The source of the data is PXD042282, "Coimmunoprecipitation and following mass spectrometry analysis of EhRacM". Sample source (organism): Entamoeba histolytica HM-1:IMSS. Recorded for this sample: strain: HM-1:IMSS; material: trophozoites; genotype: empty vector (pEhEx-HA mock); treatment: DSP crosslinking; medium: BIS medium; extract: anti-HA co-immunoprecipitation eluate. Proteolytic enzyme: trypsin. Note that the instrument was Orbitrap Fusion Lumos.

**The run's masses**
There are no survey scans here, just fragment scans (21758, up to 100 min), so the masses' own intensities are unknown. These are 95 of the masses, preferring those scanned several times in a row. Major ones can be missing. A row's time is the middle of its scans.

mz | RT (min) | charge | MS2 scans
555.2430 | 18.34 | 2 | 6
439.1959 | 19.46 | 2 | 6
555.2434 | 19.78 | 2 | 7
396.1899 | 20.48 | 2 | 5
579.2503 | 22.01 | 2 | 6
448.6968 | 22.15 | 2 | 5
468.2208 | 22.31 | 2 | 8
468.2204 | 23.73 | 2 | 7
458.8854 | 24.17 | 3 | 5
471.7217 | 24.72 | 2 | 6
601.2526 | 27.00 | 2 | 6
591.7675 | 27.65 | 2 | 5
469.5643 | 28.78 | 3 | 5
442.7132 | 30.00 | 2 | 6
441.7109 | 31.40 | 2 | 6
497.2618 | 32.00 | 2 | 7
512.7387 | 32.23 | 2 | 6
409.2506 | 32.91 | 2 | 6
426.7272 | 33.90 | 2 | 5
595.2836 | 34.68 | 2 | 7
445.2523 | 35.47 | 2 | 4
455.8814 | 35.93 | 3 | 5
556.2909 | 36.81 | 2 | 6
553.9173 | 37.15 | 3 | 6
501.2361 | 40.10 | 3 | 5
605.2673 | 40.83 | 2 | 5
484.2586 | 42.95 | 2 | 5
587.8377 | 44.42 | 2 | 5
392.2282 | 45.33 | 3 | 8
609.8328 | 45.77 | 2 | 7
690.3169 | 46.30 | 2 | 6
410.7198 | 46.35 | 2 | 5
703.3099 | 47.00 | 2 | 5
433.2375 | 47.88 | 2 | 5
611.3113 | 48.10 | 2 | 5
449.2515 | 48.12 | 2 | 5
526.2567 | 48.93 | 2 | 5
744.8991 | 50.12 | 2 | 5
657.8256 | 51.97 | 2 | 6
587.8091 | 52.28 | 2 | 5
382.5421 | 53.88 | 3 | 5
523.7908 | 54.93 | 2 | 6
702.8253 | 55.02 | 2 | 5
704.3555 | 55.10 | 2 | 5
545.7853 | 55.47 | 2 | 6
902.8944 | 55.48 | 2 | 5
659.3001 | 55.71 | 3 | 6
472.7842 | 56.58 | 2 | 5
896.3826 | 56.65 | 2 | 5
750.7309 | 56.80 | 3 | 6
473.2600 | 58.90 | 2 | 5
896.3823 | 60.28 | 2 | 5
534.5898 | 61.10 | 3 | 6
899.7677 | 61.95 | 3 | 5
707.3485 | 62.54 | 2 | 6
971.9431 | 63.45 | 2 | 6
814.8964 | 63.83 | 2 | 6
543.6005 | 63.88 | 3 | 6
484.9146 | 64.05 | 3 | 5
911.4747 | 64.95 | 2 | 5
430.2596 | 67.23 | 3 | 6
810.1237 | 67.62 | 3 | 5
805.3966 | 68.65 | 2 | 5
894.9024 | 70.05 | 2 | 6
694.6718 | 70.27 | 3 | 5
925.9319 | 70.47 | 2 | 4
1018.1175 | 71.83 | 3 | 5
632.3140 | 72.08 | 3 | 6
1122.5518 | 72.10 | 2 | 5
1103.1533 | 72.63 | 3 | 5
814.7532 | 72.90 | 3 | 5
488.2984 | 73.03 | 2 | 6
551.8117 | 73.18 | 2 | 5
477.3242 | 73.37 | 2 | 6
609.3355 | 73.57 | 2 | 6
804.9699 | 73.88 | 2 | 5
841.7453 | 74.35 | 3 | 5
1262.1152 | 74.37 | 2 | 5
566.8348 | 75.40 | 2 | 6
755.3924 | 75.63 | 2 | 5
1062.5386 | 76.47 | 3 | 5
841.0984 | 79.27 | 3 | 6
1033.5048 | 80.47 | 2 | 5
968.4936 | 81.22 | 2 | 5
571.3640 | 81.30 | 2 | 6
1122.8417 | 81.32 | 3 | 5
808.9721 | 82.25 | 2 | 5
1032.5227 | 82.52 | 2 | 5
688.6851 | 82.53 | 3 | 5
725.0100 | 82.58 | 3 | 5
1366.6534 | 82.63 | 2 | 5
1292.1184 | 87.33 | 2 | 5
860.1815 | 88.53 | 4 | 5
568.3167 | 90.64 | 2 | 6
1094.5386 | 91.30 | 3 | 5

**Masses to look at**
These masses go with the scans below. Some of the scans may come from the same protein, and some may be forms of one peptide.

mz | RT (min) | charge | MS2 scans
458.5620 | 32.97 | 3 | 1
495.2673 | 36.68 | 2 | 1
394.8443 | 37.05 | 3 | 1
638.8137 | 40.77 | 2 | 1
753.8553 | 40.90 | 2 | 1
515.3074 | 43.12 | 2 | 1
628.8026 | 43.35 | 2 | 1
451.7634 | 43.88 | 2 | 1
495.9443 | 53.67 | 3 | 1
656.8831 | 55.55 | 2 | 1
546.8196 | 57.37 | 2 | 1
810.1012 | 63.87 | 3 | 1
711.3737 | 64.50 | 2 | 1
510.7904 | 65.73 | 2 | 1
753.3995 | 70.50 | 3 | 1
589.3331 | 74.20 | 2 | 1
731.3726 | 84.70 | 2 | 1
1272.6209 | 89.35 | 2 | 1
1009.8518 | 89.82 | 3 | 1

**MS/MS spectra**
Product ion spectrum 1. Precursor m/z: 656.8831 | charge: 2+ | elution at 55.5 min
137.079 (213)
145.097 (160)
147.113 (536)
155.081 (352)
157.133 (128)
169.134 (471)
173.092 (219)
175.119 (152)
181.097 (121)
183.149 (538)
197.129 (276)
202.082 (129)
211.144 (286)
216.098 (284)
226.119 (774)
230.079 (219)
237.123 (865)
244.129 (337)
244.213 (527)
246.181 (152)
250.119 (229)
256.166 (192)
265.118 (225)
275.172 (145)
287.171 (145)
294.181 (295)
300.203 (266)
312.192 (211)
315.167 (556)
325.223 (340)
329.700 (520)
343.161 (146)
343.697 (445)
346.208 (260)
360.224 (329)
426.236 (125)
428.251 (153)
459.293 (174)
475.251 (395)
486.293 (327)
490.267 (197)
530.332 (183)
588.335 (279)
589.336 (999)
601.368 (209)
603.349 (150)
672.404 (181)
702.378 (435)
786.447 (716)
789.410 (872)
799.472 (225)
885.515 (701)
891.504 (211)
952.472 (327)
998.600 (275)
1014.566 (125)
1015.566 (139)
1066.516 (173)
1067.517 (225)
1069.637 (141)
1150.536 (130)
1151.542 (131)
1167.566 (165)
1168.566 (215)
Proposed sequence: ATAALVNAAALAQK - almost certain
Fragment ions:
* 145.097 = a(2)
* 147.113 = y(1)
* 155.081 = b(2)-H2O
* 173.092 = b(2)
* 226.119 = b(3)-H2O
* 244.129 = b(3)
* 256.166 = internal-AAL
* 275.172 = y(2)
* 287.171 = a(4)
* 315.167 = b(4)
* 346.208 = y(3)
* 428.251 = b(5)
* 459.293 = y(4)
* 530.332 = y(5)
* 601.368 = y(6)
* 672.404 = y(7)
* 786.447 = y(8)
* 885.515 = y(9)
* 998.600 = y(10)
* 1069.637 = y(11)
Likely interfering peptide: TYKPVPITNYSNLDNVK, 3+, precursor 656.01. Ions: y(2) 246.181, b(2) 265.118, y(3) 360.224, y(4) 475.251, b(4) 490.267, y(5) 588.335, b(5) 589.336, y(6) 702.378, y(7) 789.410, b(7) 799.472, y(8) 952.472, b(9) 1014.566, y(9) 1066.516, y(10) 1167.566

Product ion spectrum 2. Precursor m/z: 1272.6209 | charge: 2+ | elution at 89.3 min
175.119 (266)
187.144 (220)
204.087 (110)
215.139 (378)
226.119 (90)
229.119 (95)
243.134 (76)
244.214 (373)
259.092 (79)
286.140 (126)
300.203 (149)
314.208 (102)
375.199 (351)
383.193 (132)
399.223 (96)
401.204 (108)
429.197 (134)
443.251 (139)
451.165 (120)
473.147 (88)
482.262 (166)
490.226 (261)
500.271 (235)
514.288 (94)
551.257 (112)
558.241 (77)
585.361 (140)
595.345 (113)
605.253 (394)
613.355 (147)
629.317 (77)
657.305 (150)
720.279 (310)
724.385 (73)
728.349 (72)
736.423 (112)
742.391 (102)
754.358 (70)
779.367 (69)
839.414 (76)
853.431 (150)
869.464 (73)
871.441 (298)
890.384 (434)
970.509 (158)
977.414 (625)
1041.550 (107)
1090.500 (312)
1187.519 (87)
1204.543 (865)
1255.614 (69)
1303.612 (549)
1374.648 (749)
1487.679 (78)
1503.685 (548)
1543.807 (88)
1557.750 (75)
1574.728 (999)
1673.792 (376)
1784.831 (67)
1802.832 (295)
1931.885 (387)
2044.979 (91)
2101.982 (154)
Proposed sequence: TLVEGIEEVAEAVNLSGIDDDAER - almost certain
Fragment ions:
* 175.119 = y(1)
* 187.144 = a(2)
* 215.139 = b(2)
* 229.119 = internal-VE
* 243.134 = internal-IE
* 259.092 = internal-EE
* 286.140 = internal-VEG
* 314.208 = b(3)
* 375.199 = y(3)
* 399.223 = internal-LVEG
* 429.197 = internal-EGIE
* 443.251 = b(4)
* 482.262 = b(5)-H2O
* 490.226 = y(4)
* 500.271 = b(5)
* 585.361 = a(6)
* 595.345 = b(6)-H2O
* 605.253 = y(5)
* 613.355 = b(6)
* 720.279 = y(6)
* 724.385 = b(7)-H2O
* 742.391 = b(7)
* 853.431 = b(8)-H2O
* 871.441 = b(8)
* 890.384 = y(8)
* 970.509 = b(9)
* 977.414 = y(9)
* 1041.550 = b(10)
* 1090.500 = y(10)
* 1187.519 = y(11)-NH3
* 1204.543 = y(11)
* 1303.612 = y(12)
* 1374.648 = y(13)
* 1503.685 = y(14)
* 1574.728 = y(15)
* 1673.792 = y(16)
* 1784.831 = y(17)-H2O
* 1802.832 = y(17)
* 1931.885 = y(18)
* 2044.979 = y(19)
* 2101.982 = y(20)

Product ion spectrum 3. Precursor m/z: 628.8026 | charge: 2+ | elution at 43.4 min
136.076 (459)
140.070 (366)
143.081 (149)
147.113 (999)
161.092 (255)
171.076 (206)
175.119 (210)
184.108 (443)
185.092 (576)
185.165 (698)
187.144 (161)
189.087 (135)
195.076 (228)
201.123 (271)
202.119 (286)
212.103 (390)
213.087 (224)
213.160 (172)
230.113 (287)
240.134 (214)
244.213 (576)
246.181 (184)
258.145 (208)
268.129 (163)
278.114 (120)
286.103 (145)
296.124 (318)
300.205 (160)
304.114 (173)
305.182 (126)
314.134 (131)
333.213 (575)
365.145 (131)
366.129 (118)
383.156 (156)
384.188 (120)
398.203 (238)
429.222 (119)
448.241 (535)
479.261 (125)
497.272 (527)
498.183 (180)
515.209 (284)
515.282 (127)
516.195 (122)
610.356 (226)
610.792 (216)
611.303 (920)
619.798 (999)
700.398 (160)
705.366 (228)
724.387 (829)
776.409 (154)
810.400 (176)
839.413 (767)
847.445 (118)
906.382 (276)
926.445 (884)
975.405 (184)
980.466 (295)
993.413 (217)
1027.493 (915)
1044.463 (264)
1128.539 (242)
Proposed sequence: QTTSDLYDSVK - almost certain
Fragment ions:
* 136.076 = Imm-Y
* 147.113 = y(1)
* 161.092 = internal-TS-CO
* 171.076 = internal-TS-H2O
* 189.087 = internal-TS
* 202.119 = a(2)
* 212.103 = b(2)-H2O
* 213.087 = b(2)-NH3
* 230.113 = b(2)
* 246.181 = y(2)
* 286.103 = internal-TSD-H2O
* 304.114 = internal-TSD
* 314.134 = b(3)-NH3
* 333.213 = y(3)
* 366.129 = internal-YDS
* 448.241 = y(4)
* 515.209 = b(5)-H2O
* 516.195 = b(5)-NH3
* 611.303 = y(5)
* 619.798 = parent-H2O(2+)
* 724.387 = y(6)
* 839.413 = y(7)
* 906.382 = b(8)-H2O
* 926.445 = y(8)
* 993.413 = b(9)-H2O
* 1027.493 = y(9)
* 1128.539 = y(10)

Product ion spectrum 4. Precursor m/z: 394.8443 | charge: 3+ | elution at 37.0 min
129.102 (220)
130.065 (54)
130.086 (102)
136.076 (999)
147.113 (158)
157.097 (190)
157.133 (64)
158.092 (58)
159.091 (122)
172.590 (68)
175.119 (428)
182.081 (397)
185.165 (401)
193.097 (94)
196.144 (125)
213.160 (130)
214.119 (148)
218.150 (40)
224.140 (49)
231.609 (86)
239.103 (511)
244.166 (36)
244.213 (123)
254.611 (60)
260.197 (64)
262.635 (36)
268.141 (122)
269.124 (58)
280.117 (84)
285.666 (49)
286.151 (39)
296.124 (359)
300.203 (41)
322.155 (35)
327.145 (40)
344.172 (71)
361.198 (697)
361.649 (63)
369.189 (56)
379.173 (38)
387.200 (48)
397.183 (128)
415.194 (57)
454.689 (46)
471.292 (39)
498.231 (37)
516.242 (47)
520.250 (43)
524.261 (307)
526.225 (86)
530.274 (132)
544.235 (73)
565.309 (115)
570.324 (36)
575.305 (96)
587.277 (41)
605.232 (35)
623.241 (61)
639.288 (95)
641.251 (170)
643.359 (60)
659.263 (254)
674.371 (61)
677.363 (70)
Proposed sequence: EREEDYWR - almost certain
Fragment ions:
* 136.076 = Imm-Y
* 158.092 = y(1)-NH3
* 159.091 = Imm-W
* 172.590 = y(2)-NH3(2+)
* 175.119 = y(1)
* 262.635 = y(3)(2+)
* 268.141 = b(2)-H2O
* 269.124 = b(2)-NH3
* 286.151 = b(2)
* 344.172 = y(2)-NH3
* 361.198 = y(2)
* 387.200 = a(3)
* 397.183 = b(3)-H2O
* 415.194 = b(3)
* 516.242 = a(4)
* 524.261 = y(3)
* 526.225 = b(4)-H2O
* 544.235 = b(4)
* 639.288 = y(4)
* 641.251 = b(5)-H2O
* 659.263 = b(5)

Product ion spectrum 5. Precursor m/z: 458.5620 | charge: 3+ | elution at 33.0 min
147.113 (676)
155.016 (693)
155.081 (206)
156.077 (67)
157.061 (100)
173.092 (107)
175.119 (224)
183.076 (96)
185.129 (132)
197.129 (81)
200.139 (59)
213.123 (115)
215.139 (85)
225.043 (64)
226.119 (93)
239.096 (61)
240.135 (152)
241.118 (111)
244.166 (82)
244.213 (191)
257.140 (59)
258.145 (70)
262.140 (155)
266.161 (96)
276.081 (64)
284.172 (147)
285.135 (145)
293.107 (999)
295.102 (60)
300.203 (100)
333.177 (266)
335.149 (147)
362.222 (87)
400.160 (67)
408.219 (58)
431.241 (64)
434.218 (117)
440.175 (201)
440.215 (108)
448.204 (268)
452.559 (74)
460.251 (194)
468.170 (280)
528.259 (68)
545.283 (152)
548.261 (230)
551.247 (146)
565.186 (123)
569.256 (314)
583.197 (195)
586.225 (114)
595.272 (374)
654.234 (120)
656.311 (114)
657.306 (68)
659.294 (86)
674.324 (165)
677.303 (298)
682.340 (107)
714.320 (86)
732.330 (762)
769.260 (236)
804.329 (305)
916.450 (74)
Proposed sequence: EAEKELENFHK - almost certain
Fragment ions:
* 147.113 = y(1)
* 173.092 = a(2)
* 183.076 = b(2)-H2O
* 266.161 = y(2)-H2O
* 284.172 = y(2)
* 285.135 = b(5)-H2O(2+)
* 431.241 = y(3)
* 440.215 = b(4)-H2O
* 452.559 = parent-H2O(3+)
* 528.259 = y(4)-NH3
* 545.283 = y(4)
* 569.256 = b(5)-H2O
* 656.311 = y(5)-H2O
* 674.324 = y(5)
* 682.340 = b(6)-H2O
* 916.450 = y(7)

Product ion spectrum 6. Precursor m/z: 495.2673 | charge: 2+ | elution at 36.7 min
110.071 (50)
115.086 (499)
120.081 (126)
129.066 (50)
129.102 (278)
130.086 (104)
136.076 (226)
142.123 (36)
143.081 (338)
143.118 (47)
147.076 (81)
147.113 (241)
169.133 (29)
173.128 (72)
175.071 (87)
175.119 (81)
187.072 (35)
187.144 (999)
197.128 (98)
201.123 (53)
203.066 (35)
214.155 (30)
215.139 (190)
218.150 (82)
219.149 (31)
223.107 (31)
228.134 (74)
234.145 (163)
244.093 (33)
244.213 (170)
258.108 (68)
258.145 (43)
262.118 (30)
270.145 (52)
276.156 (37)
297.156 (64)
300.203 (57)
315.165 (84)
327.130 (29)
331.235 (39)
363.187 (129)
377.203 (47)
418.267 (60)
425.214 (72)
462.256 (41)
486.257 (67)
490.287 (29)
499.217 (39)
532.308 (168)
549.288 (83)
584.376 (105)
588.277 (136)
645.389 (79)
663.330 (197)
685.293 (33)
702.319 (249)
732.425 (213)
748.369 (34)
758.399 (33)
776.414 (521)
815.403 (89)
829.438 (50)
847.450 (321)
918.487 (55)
Proposed sequence: AADSINSLAK - almost certain
Fragment ions:
* 115.086 = a(2)
* 129.102 = y(1)-H2O
* 130.086 = y(1)-NH3
* 143.081 = b(2)
* 147.113 = y(1)
* 201.123 = y(2)-NH3
* 218.150 = y(2)
* 258.108 = b(3)
* 258.145 = y(5)-NH3(2+)
* 297.156 = internal-SIN-H2O
* 315.165 = internal-SIN
* 327.130 = b(4)-H2O
* 331.235 = y(3)
* 418.267 = y(4)
* 486.257 = parent-H2O(2+)
* 532.308 = y(5)
* 645.389 = y(6)
* 732.425 = y(7)
* 829.438 = y(8)-H2O
* 847.450 = y(8)
* 918.487 = y(9)
Likely interfering peptide: TIINSVSEK, 2+, precursor 495.78. Ions: b(2) 215.139, y(2) 276.156, y(3) 363.187, y(4) 462.256, y(5) 549.288, y(6) 663.330, y(7) 776.414

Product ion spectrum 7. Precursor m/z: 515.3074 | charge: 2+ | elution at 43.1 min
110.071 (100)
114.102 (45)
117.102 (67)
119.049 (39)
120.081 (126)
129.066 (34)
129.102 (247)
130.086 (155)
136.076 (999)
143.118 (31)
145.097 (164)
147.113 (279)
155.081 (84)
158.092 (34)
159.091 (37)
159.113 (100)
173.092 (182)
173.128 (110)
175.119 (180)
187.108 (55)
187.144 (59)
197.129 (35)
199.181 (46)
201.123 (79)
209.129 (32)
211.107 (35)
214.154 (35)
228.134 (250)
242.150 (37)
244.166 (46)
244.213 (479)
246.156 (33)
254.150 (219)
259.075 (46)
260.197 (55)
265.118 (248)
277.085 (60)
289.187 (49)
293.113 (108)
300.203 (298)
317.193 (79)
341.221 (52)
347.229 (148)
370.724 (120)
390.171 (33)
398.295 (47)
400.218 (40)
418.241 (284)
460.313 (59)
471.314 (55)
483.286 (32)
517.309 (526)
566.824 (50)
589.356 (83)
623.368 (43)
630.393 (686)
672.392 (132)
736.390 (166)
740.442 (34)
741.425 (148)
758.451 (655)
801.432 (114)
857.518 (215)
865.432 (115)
Proposed sequence: ATVQLVTAAR - almost certain
Fragment ions:
* 145.097 = a(2)
* 155.081 = b(2)-H2O
* 158.092 = y(1)-NH3
* 173.092 = b(2)
* 173.128 = internal-TV-CO
* 175.119 = y(1)
* 201.123 = internal-TV
* 214.154 = internal-QL-CO
* 228.134 = internal-VQ
* 242.150 = internal-QL
* 244.166 = a(3)
* 246.156 = y(2)
* 254.150 = b(3)-H2O
* 317.193 = y(3)
* 370.724 = y(7)-H2O(2+)
* 400.218 = b(4)
* 418.241 = y(4)
* 517.309 = y(5)
* 630.393 = y(6)
* 740.442 = y(7)-H2O
* 741.425 = y(7)-NH3
* 758.451 = y(7)
* 857.518 = y(8)

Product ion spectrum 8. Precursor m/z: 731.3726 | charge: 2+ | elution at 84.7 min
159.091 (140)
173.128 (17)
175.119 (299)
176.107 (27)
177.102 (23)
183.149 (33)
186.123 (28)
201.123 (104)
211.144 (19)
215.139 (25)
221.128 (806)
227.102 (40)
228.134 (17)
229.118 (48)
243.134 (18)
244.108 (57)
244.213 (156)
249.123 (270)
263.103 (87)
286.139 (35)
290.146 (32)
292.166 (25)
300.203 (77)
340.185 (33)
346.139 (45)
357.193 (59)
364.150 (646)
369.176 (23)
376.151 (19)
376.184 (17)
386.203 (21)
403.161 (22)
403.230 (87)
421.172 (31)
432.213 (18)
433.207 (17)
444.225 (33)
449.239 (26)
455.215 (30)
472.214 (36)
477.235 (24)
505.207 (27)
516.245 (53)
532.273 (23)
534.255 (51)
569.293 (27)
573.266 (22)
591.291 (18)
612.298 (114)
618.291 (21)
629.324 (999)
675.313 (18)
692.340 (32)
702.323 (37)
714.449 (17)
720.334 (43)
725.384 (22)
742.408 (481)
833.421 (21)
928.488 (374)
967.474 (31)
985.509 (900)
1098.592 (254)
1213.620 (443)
Proposed sequence: TFDLGWIPELDR - almost certain
Fragment ions:
* 159.091 = Imm-W
* 175.119 = y(1)
* 183.149 = internal-IP-CO
* 201.123 = internal-DL-CO
* 211.144 = internal-IP
* 215.139 = internal-EL-CO
* 221.128 = a(2)
* 227.102 = internal-PE
* 229.118 = internal-DL
* 243.134 = internal-EL
* 244.108 = internal-GW
* 249.123 = b(2)
* 263.103 = internal-FD
* 286.139 = internal-DLG
* 290.146 = y(2)
* 340.185 = internal-IPE
* 346.139 = b(3)-H2O
* 357.193 = internal-LGW
* 364.150 = b(3)
* 376.184 = internal-FDL
* 386.203 = y(3)-NH3
* 403.230 = y(3)
* 433.207 = internal-FDLG
* 449.239 = a(4)
* 455.215 = internal-PELD
* 477.235 = b(4)
* 516.245 = b(5)-H2O
* 532.273 = y(4)
* 534.255 = b(5)
* 612.298 = y(5)-NH3
* 629.324 = y(5)
* 692.340 = a(6)
* 702.323 = b(6)-H2O
* 720.334 = b(6)
* 725.384 = y(6)-NH3
* 742.408 = y(6)
* 833.421 = b(7)
* 928.488 = y(7)
* 985.509 = y(8)
* 1098.592 = y(9)
* 1213.620 = y(10)

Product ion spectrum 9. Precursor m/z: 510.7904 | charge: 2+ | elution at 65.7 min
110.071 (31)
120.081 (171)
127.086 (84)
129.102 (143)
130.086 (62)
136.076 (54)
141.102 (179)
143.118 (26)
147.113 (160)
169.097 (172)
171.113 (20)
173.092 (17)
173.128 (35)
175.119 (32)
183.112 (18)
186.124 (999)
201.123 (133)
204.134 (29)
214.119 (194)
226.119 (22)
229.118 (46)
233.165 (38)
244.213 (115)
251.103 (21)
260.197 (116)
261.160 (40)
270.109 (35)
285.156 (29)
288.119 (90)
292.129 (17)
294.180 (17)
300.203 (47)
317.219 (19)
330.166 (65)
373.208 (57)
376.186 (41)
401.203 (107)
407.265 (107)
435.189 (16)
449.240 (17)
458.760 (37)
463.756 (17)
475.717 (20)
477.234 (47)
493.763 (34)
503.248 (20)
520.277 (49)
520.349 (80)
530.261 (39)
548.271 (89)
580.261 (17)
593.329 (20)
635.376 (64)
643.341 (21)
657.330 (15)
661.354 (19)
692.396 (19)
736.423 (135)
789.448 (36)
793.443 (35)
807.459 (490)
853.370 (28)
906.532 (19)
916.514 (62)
Proposed sequence: NVATDLFLK - almost certain
Fragment ions:
* 120.081 = Imm-F
* 129.102 = y(1)-H2O
* 130.086 = y(1)-NH3
* 143.118 = internal-VA-CO
* 147.113 = y(1)
* 171.113 = internal-VA
* 173.092 = internal-AT
* 186.124 = a(2)
* 201.123 = internal-DL-CO
* 214.119 = b(2)
* 229.118 = internal-DL
* 233.165 = internal-LF-CO
* 260.197 = y(2)
* 261.160 = internal-LF
* 270.109 = internal-ATD-H2O
* 285.156 = b(3)
* 288.119 = internal-ATD
* 330.166 = internal-TDL
* 376.186 = internal-DLF
* 401.203 = internal-ATDL
* 407.265 = y(3)
* 477.234 = internal-TDLF
* 520.349 = y(4)
* 635.376 = y(5)
* 736.423 = y(6)
* 789.448 = y(7)-H2O
* 807.459 = y(7)
* 906.532 = y(8)

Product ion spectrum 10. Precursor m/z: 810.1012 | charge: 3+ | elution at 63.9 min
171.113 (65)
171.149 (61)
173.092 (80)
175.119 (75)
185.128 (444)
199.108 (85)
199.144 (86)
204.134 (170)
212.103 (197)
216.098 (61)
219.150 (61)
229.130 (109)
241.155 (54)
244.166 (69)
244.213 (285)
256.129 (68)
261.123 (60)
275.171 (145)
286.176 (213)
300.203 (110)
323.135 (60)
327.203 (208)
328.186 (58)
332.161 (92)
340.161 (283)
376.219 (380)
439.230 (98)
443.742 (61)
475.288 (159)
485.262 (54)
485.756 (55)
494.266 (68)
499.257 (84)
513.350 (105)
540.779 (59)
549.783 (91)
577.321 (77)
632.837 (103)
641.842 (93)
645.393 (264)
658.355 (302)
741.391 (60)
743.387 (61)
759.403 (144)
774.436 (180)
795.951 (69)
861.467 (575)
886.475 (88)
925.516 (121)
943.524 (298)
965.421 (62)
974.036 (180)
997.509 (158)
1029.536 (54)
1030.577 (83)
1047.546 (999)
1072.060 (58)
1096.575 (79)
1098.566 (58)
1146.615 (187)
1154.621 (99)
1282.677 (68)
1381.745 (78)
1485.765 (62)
Proposed sequence: LATPTKPYAPNQVWSEGLVTAGK - almost certain
Fragment ions:
* 171.113 = internal-GL
* 173.092 = internal-AT
* 185.128 = b(2)
* 199.108 = internal-TP
* 204.134 = y(2)
* 212.103 = internal-PN
* 261.123 = internal-PY
* 275.171 = y(3)
* 286.176 = b(3)
* 327.203 = internal-PTK
* 332.161 = internal-PYA
* 340.161 = internal-PNQ
* 376.219 = y(4)
* 439.230 = internal-PNQV
* 475.288 = y(5)
* 632.837 = b(12)-H2O(2+)
* 641.842 = b(12)(2+)
* 645.393 = y(7)
* 658.355 = internal-PTKPYA
* 743.387 = y(14)(2+)
* 774.436 = y(8)
* 861.467 = y(9)
* 925.516 = b(9)-H2O
* 943.524 = b(9)
* 1029.536 = y(10)-H2O
* 1047.546 = y(10)
* 1072.060 = y(20)(2+)
* 1146.615 = y(11)
* 1154.621 = b(11)
* 1282.677 = b(12)
* 1381.745 = b(13)
* 1485.765 = y(14)

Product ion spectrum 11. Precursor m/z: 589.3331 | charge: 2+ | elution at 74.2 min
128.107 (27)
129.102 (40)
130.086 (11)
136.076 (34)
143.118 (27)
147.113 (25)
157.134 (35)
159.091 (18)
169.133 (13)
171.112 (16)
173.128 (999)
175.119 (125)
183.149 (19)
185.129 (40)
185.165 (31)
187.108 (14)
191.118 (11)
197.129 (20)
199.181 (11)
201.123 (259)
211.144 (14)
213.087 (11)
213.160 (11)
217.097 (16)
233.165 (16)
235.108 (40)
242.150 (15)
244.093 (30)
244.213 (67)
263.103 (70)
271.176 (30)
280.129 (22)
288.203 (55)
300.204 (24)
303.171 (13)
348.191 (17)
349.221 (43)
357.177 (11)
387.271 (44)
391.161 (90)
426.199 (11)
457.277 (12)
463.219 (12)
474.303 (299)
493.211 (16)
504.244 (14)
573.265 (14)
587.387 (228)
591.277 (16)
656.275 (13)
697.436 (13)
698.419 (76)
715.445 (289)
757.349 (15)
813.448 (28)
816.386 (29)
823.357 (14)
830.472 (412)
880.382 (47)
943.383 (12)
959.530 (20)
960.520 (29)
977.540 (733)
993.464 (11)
Proposed sequence: SIFDQISVIR - almost certain
Fragment ions:
* 173.128 = a(2)
* 175.119 = y(1)
* 185.165 = internal-VI-CO
* 187.108 = internal-SV
* 201.123 = b(2)
* 213.160 = internal-VI
* 235.108 = internal-FD-CO
* 242.150 = internal-QI
* 244.093 = internal-DQ
* 263.103 = internal-FD
* 271.176 = y(2)-NH3
* 288.203 = y(2)
* 348.191 = b(3)
* 349.221 = y(6)-H2O(2+)
* 357.177 = internal-DQI
* 387.271 = y(3)
* 391.161 = internal-FDQ
* 457.277 = y(4)-NH3
* 463.219 = b(4)
* 474.303 = y(4)
* 504.244 = internal-IFDQ
* 573.265 = b(5)-H2O
* 587.387 = y(5)
* 591.277 = b(5)
* 697.436 = y(6)-H2O
* 698.419 = y(6)-NH3
* 715.445 = y(6)
* 813.448 = y(7)-NH3
* 830.472 = y(7)
* 959.530 = y(8)-H2O
* 960.520 = y(8)-NH3
* 977.540 = y(8)

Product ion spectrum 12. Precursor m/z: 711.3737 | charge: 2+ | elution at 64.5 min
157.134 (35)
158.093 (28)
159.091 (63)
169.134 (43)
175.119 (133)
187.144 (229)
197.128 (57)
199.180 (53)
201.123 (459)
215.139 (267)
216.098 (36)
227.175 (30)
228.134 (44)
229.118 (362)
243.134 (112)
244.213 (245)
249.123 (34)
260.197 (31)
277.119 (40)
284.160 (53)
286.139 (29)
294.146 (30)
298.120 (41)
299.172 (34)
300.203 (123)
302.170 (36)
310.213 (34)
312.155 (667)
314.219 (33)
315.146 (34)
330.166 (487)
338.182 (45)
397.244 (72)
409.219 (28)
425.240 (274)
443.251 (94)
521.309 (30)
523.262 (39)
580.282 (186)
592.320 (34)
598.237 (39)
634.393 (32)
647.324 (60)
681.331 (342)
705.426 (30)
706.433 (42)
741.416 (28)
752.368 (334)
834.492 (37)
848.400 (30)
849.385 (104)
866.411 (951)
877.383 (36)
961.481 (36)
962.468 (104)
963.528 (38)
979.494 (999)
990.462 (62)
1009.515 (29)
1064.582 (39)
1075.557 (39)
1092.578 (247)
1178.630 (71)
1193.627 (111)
Proposed sequence: DLTILNATGNAYR - almost certain
Fragment ions:
* 158.093 = y(1)-NH3
* 175.119 = y(1)
* 187.144 = internal-LT-CO
* 197.128 = internal-LT-H2O
* 199.180 = internal-IL-CO
* 201.123 = a(2)
* 215.139 = internal-LT
* 227.175 = internal-IL
* 228.134 = internal-LN
* 229.118 = b(2)
* 299.172 = internal-LNA
* 302.170 = a(3)
* 312.155 = b(3)-H2O
* 330.166 = b(3)
* 338.182 = y(2)
* 409.219 = y(3)
* 425.240 = b(4)-H2O
* 443.251 = b(4)
* 523.262 = y(4)
* 580.282 = y(5)
* 681.331 = y(6)
* 741.416 = b(7)
* 752.368 = y(7)
* 848.400 = y(8)-H2O
* 849.385 = y(8)-NH3
* 866.411 = y(8)
* 961.481 = y(9)-H2O
* 962.468 = y(9)-NH3
* 979.494 = y(9)
* 1075.557 = y(10)-NH3
* 1092.578 = y(10)
* 1193.627 = y(11)

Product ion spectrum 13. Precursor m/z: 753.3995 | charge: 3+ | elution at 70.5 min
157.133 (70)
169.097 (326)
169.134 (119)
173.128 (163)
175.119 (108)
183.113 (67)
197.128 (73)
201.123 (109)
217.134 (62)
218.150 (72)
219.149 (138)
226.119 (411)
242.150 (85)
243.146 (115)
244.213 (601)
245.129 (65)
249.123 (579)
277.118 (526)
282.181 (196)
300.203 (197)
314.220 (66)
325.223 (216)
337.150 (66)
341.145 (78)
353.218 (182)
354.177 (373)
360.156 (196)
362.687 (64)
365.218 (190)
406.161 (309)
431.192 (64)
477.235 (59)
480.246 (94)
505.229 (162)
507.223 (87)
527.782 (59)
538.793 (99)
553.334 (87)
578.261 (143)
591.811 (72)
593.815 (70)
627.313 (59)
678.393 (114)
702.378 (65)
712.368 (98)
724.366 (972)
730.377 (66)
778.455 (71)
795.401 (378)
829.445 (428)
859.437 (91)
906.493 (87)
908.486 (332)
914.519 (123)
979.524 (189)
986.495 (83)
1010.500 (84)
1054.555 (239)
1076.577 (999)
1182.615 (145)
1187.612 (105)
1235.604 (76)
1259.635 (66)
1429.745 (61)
Proposed sequence: FEEVKPVPQQPALAPFDFAK - almost certain
Fragment ions:
* 169.097 = internal-PA
* 169.134 = internal-PV-CO
* 183.113 = y(3)(2+)
* 197.128 = internal-PV
* 201.123 = y(2)-NH3
* 217.134 = internal-PF-CO
* 218.150 = y(2)
* 226.119 = internal-PQ
* 245.129 = internal-PF
* 249.123 = a(2)
* 277.118 = b(2)
* 282.181 = internal-PAL
* 325.223 = internal-VKP
* 353.218 = internal-PALA
* 354.177 = y(6)-NH3(2+)
* 360.156 = internal-PFD
* 362.687 = y(6)(2+)
* 365.218 = y(3)
* 406.161 = b(3)
* 431.192 = internal-APFD
* 477.235 = a(4)
* 480.246 = y(4)
* 505.229 = b(4)
* 507.223 = internal-PFDF
* 527.782 = b(9)(2+)
* 538.793 = y(10)(2+)
* 578.261 = internal-PFDFA
* 591.811 = b(10)(2+)
* 593.815 = y(11)-H2O(2+)
* 627.313 = y(5)
* 702.378 = a(6)
* 712.368 = b(6)-H2O
* 724.366 = y(6)
* 730.377 = b(6)
* 795.401 = y(7)
* 829.445 = b(7)
* 908.486 = y(8)
* 979.524 = y(9)
* 1054.555 = b(9)
* 1076.577 = y(10)
* 1182.615 = b(10)
* 1187.612 = y(11)-NH3
* 1429.745 = y(13)

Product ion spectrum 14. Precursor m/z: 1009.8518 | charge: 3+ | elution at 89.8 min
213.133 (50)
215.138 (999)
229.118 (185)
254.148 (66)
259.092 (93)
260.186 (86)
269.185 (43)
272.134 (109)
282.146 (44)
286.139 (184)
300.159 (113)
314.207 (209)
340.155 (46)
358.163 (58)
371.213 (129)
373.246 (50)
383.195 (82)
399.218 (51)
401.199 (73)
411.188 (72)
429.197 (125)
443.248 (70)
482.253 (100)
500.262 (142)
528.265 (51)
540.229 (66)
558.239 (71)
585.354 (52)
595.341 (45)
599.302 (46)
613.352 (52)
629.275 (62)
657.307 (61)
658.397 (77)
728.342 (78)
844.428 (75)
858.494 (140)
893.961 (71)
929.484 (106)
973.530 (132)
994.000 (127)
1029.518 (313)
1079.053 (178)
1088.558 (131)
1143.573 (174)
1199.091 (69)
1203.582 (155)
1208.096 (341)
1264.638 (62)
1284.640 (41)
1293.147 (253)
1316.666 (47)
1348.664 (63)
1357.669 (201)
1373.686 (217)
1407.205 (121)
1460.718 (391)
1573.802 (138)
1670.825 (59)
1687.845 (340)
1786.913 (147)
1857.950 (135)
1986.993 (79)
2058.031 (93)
Against scan 2, this peptide measures about 483.31 Da heavier. Shared peaks include that scan's b(2), b(3), b(4) and b(6). Shifted by that mass: scan 2's y(4) to 973.530 (y(8) here), y(5) to 1088.558 (y(9) here), y(6) to 1203.582 (y(10) here), y(8) to 1373.686 (y(12) here), y(9) to 1460.718 (y(13) here).
Proposed sequence: TLVEGIEEVAEAVNLSGIDDDAERELLK - almost certain
Fragment ions:
* 215.138 = b(2)
* 229.118 = internal-VE
* 259.092 = internal-EE
* 286.139 = internal-VEG
* 314.207 = b(3)
* 358.163 = internal-EEV
* 429.197 = internal-EGIE
* 443.248 = b(4)
* 595.341 = b(6)-H2O
* 613.352 = b(6)
* 844.428 = y(15)(2+)
* 893.961 = y(16)(2+)
* 929.484 = y(17)(2+)
* 973.530 = y(8)
* 994.000 = y(18)(2+)
* 1029.518 = y(19)(2+)
* 1079.053 = y(20)(2+)
* 1088.558 = y(9)
* 1143.573 = y(21)(2+)
* 1199.091 = y(22)-H2O(2+)
* 1203.582 = y(10)
* 1208.096 = y(22)(2+)
* 1264.638 = y(23)(2+)
* 1284.640 = y(24)-NH3(2+)
* 1293.147 = y(24)(2+)
* 1316.666 = y(11)
* 1348.664 = y(25)-H2O(2+)
* 1357.669 = y(25)(2+)
* 1373.686 = y(12)
* 1407.205 = y(26)(2+)
* 1460.718 = y(13)
* 1573.802 = y(14)
* 1670.825 = y(15)-NH3
* 1687.845 = y(15)
* 1786.913 = y(16)
* 1857.950 = y(17)
* 1986.993 = y(18)
* 2058.031 = y(19)

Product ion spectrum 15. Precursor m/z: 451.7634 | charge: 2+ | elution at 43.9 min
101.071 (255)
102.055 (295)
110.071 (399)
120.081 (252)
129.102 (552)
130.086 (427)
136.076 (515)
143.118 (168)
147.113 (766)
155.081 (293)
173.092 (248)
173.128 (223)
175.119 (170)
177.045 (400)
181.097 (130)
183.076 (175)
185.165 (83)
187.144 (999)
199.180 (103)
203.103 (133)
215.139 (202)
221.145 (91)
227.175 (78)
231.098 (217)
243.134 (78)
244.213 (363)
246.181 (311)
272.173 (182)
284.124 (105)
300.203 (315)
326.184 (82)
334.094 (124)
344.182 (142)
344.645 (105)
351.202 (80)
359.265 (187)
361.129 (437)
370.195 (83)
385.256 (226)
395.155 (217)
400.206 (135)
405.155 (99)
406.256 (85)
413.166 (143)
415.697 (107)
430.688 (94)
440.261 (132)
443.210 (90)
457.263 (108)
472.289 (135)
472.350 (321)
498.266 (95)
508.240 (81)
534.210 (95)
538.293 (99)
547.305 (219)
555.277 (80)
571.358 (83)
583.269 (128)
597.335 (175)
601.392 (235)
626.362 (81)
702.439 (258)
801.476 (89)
Proposed sequence: EATELLVK - almost certain
Fragment ions:
* 102.055 = a(1)
* 129.102 = y(1)-H2O
* 130.086 = y(1)-NH3
* 147.113 = y(1)
* 173.092 = a(2)
* 183.076 = b(2)-H2O
* 246.181 = y(2)
* 284.124 = b(3)-H2O
* 344.182 = internal-TEL
* 359.265 = y(3)
* 413.166 = b(4)-H2O
* 457.263 = internal-TELL
* 472.350 = y(4)
* 601.392 = y(5)
* 702.439 = y(6)

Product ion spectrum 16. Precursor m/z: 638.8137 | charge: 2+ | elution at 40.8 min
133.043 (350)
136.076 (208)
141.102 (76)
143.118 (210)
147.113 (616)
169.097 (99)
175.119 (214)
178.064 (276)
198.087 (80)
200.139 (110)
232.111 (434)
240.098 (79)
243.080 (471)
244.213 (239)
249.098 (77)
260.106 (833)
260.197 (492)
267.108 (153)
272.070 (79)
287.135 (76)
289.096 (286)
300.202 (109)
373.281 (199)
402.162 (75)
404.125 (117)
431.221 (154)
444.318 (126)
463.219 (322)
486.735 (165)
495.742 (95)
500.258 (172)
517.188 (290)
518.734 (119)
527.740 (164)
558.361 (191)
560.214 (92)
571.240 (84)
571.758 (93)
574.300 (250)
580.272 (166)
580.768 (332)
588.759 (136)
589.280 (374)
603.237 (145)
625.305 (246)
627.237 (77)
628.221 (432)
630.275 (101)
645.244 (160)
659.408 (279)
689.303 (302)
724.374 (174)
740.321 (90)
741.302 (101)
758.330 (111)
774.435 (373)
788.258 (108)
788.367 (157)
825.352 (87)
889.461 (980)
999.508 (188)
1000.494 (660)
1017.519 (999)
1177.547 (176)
Proposed sequence: VC[Carbamidomethyl]QDDTNAILK - almost certain
Fragment ions:
* 133.043 = Imm-C(cam)
* 147.113 = y(1)
* 232.111 = a(2)
* 260.106 = b(2)
* 260.197 = y(2)
* 287.135 = internal-TNA
* 289.096 = internal-C[Carbamidomethyl]Q
* 373.281 = y(3)
* 402.162 = internal-DTNA
* 404.125 = internal-C[Carbamidomethyl]QD
* 444.318 = y(4)
* 500.258 = y(9)-H2O(2+)
* 558.361 = y(5)
* 580.272 = y(10)-H2O(2+)
* 580.768 = y(10)-NH3(2+)
* 589.280 = y(10)(2+)
* 659.408 = y(6)
* 774.435 = y(7)
* 889.461 = y(8)
* 999.508 = y(9)-H2O
* 1000.494 = y(9)-NH3
* 1017.519 = y(9)
* 1177.547 = y(10)

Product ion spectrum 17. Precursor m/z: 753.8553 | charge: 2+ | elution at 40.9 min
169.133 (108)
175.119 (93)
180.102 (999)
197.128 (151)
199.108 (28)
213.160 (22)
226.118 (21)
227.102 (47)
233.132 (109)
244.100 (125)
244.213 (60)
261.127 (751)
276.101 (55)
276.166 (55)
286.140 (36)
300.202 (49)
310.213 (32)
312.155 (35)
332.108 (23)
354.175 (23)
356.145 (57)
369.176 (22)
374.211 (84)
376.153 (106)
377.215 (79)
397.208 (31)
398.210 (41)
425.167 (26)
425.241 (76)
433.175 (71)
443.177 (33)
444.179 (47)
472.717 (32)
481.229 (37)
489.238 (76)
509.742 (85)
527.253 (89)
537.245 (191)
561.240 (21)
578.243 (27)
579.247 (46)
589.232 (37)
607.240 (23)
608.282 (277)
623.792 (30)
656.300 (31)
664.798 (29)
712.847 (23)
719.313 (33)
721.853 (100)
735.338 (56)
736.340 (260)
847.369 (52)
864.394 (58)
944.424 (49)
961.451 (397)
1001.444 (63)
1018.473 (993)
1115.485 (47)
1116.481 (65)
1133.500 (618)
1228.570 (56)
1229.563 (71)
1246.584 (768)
Proposed sequence: IM[Oxidation]LDGPQQAC[Carbamidomethyl]TTR - almost certain
Fragment ions:
* 175.119 = y(1)
* 197.128 = b(2)-CH4SO
* 226.118 = internal-PQ
* 233.132 = a(2)
* 261.127 = b(2)
* 276.166 = y(2)
* 286.140 = internal-LDG
* 310.213 = b(3)-CH4SO
* 354.175 = internal-PQQ
* 374.211 = b(3)
* 376.153 = internal-M[Oxidation]LD
* 377.215 = y(3)
* 425.241 = b(4)-CH4SO
* 433.175 = internal-M[Oxidation]LDG
* 472.717 = y(8)-NH3(2+)
* 481.229 = y(8)(2+)
* 489.238 = b(4)
* 509.742 = y(9)(2+)
* 537.245 = y(4)
* 608.282 = y(5)
* 623.792 = y(11)(2+)
* 719.313 = y(6)-NH3
* 721.853 = parent-CH4SO(2+)
* 736.340 = y(6)
* 847.369 = y(7)-NH3
* 864.394 = y(7)
* 944.424 = y(8)-NH3
* 961.451 = y(8)
* 1001.444 = y(9)-NH3
* 1018.473 = y(9)
* 1115.485 = y(10)-H2O
* 1116.481 = y(10)-NH3
* 1133.500 = y(10)
* 1228.570 = y(11)-H2O
* 1229.563 = y(11)-NH3
* 1246.584 = y(11)

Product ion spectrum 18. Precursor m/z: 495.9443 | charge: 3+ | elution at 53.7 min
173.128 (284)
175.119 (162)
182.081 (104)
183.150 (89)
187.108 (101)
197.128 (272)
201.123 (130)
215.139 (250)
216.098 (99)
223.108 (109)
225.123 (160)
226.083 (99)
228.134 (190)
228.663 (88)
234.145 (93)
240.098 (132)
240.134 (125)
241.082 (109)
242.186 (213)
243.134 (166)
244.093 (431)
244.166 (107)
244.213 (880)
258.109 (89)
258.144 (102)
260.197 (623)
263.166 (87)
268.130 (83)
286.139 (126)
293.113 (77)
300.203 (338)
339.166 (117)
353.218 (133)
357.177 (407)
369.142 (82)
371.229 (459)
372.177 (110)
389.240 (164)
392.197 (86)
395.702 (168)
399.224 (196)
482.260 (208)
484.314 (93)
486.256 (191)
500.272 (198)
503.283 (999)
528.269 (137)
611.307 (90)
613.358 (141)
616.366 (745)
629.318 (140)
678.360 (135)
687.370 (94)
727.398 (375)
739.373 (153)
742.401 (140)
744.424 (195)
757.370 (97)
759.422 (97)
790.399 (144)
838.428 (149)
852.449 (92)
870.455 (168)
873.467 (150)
Proposed sequence: IKELEEQINELK - almost certain
Fragment ions:
* 234.145 = b(4)-NH3(2+)
* 242.186 = b(2)
* 260.197 = y(2)
* 339.166 = internal-INE-H2O
* 353.218 = b(3)-H2O
* 357.177 = internal-INE
* 371.229 = b(3)
* 372.177 = internal-ELE
* 389.240 = y(3)
* 484.314 = b(4)
* 486.256 = y(4)-NH3
* 500.272 = internal-KELE
* 503.283 = y(4)
* 613.358 = b(5)
* 616.366 = y(5)
* 678.360 = y(11)-NH3(2+)
* 727.398 = y(6)-NH3
* 742.401 = b(6)
* 744.424 = y(6)
* 852.449 = b(7)-H2O
* 870.455 = b(7)
* 873.467 = y(7)

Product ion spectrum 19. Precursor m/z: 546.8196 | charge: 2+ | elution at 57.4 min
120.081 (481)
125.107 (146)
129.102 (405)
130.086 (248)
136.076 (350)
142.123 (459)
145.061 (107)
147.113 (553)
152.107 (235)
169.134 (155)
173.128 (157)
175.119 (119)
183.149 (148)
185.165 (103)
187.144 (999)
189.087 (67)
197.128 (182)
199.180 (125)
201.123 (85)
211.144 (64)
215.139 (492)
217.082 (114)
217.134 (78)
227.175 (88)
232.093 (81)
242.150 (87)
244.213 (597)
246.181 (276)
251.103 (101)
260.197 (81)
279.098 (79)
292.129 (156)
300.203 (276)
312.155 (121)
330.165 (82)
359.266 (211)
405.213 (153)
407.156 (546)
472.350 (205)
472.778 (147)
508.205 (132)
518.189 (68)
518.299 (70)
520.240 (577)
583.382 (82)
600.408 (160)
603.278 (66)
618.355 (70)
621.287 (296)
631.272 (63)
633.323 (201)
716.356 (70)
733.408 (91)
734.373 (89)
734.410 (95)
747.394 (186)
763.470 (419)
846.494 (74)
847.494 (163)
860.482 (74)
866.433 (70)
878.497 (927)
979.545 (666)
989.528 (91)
Proposed sequence: LTDYQLIVK - almost certain
Fragment ions:
* 129.102 = y(1)-H2O
* 130.086 = y(1)-NH3
* 136.076 = Imm-Y
* 147.113 = y(1)
* 187.144 = a(2)
* 189.087 = internal-TD-CO
* 197.128 = b(2)-H2O
* 199.180 = internal-LI-CO
* 215.139 = b(2)
* 217.082 = internal-TD
* 227.175 = internal-LI
* 242.150 = internal-QL
* 246.181 = y(2)
* 251.103 = internal-DY-CO
* 279.098 = internal-DY
* 292.129 = internal-YQ
* 312.155 = b(3)-H2O
* 330.165 = b(3)
* 359.266 = y(3)
* 405.213 = internal-YQL
* 407.156 = internal-DYQ
* 472.350 = y(4)
* 508.205 = internal-TDYQ
* 518.299 = internal-YQLI
* 520.240 = internal-DYQL
* 583.382 = y(5)-NH3
* 600.408 = y(5)
* 603.278 = b(5)-H2O
* 621.287 = b(5)
* 716.356 = b(6)-H2O
* 734.373 = b(6)
* 763.470 = y(6)
* 860.482 = y(7)-H2O
* 878.497 = y(7)
* 979.545 = y(8)

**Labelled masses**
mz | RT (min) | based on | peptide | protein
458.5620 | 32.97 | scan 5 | EAEKELENFHK | I/LWEQ domain protein (C4M9B6)
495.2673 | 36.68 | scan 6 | AADSINSLAK | I/LWEQ domain protein (C4M9B6)
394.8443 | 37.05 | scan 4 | EREEDYWR | I/LWEQ domain protein (C4M9B6)
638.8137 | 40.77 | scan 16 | VC[Carbamidomethyl]QDDTNAILK | I/LWEQ domain protein (C4M9B6)
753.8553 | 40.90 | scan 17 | IM[Oxidation]LDGPQQAC[Carbamidomethyl]TTR | I/LWEQ domain protein (C4M9B6)
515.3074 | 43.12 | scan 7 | ATVQLVTAAR | I/LWEQ domain protein (C4M9B6)
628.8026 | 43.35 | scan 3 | QTTSDLYDSVK | I/LWEQ domain protein (C4M9B6)
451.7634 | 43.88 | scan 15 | EATELLVK | I/LWEQ domain protein (C4M9B6)
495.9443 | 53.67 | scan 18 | IKELEEQINELK | I/LWEQ domain protein (C4M9B6)
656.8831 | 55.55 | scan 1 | ATAALVNAAALAQK | I/LWEQ domain protein (C4M9B6)
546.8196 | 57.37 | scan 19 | LTDYQLIVK | I/LWEQ domain protein (C4M9B6)
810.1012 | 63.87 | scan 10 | LATPTKPYAPNQVWSEGLVTAGK | I/LWEQ domain protein (C4M9B6)
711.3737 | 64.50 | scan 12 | DLTILNATGNAYR | I/LWEQ domain protein (C4M9B6)
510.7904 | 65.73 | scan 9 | NVATDLFLK | I/LWEQ domain protein (C4M9B6)
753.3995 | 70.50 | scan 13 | FEEVKPVPQQPALAPFDFAK | I/LWEQ domain protein (C4M9B6)
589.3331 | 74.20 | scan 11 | SIFDQISVIR | I/LWEQ domain protein (C4M9B6)
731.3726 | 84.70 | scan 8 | TFDLGWIPELDR | I/LWEQ domain protein (C4M9B6)
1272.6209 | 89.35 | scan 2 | TLVEGIEEVAEAVNLSGIDDDAER | I/LWEQ domain protein (C4M9B6)
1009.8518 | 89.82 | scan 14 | TLVEGIEEVAEAVNLSGIDDDAERELLK | I/LWEQ domain protein (C4M9B6)

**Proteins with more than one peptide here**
- Scans 1, 2, 3, 4, 5, 6, 7, 8, 9, 10, 11, 12, 13, 14, 15, 16, 17, 18 and 19: 19 peptides of I/LWEQ domain protein (EHI_003930, C4M9B6). These scans cover residues 63-87, 95-103, 158-168, 229-238, 295-314, 350-361, 598-605, 644-656, 666-676, 703-713, 741-778, 811-824, 833-855, 893-902, 924-931 and 952-960 of its 995 residues.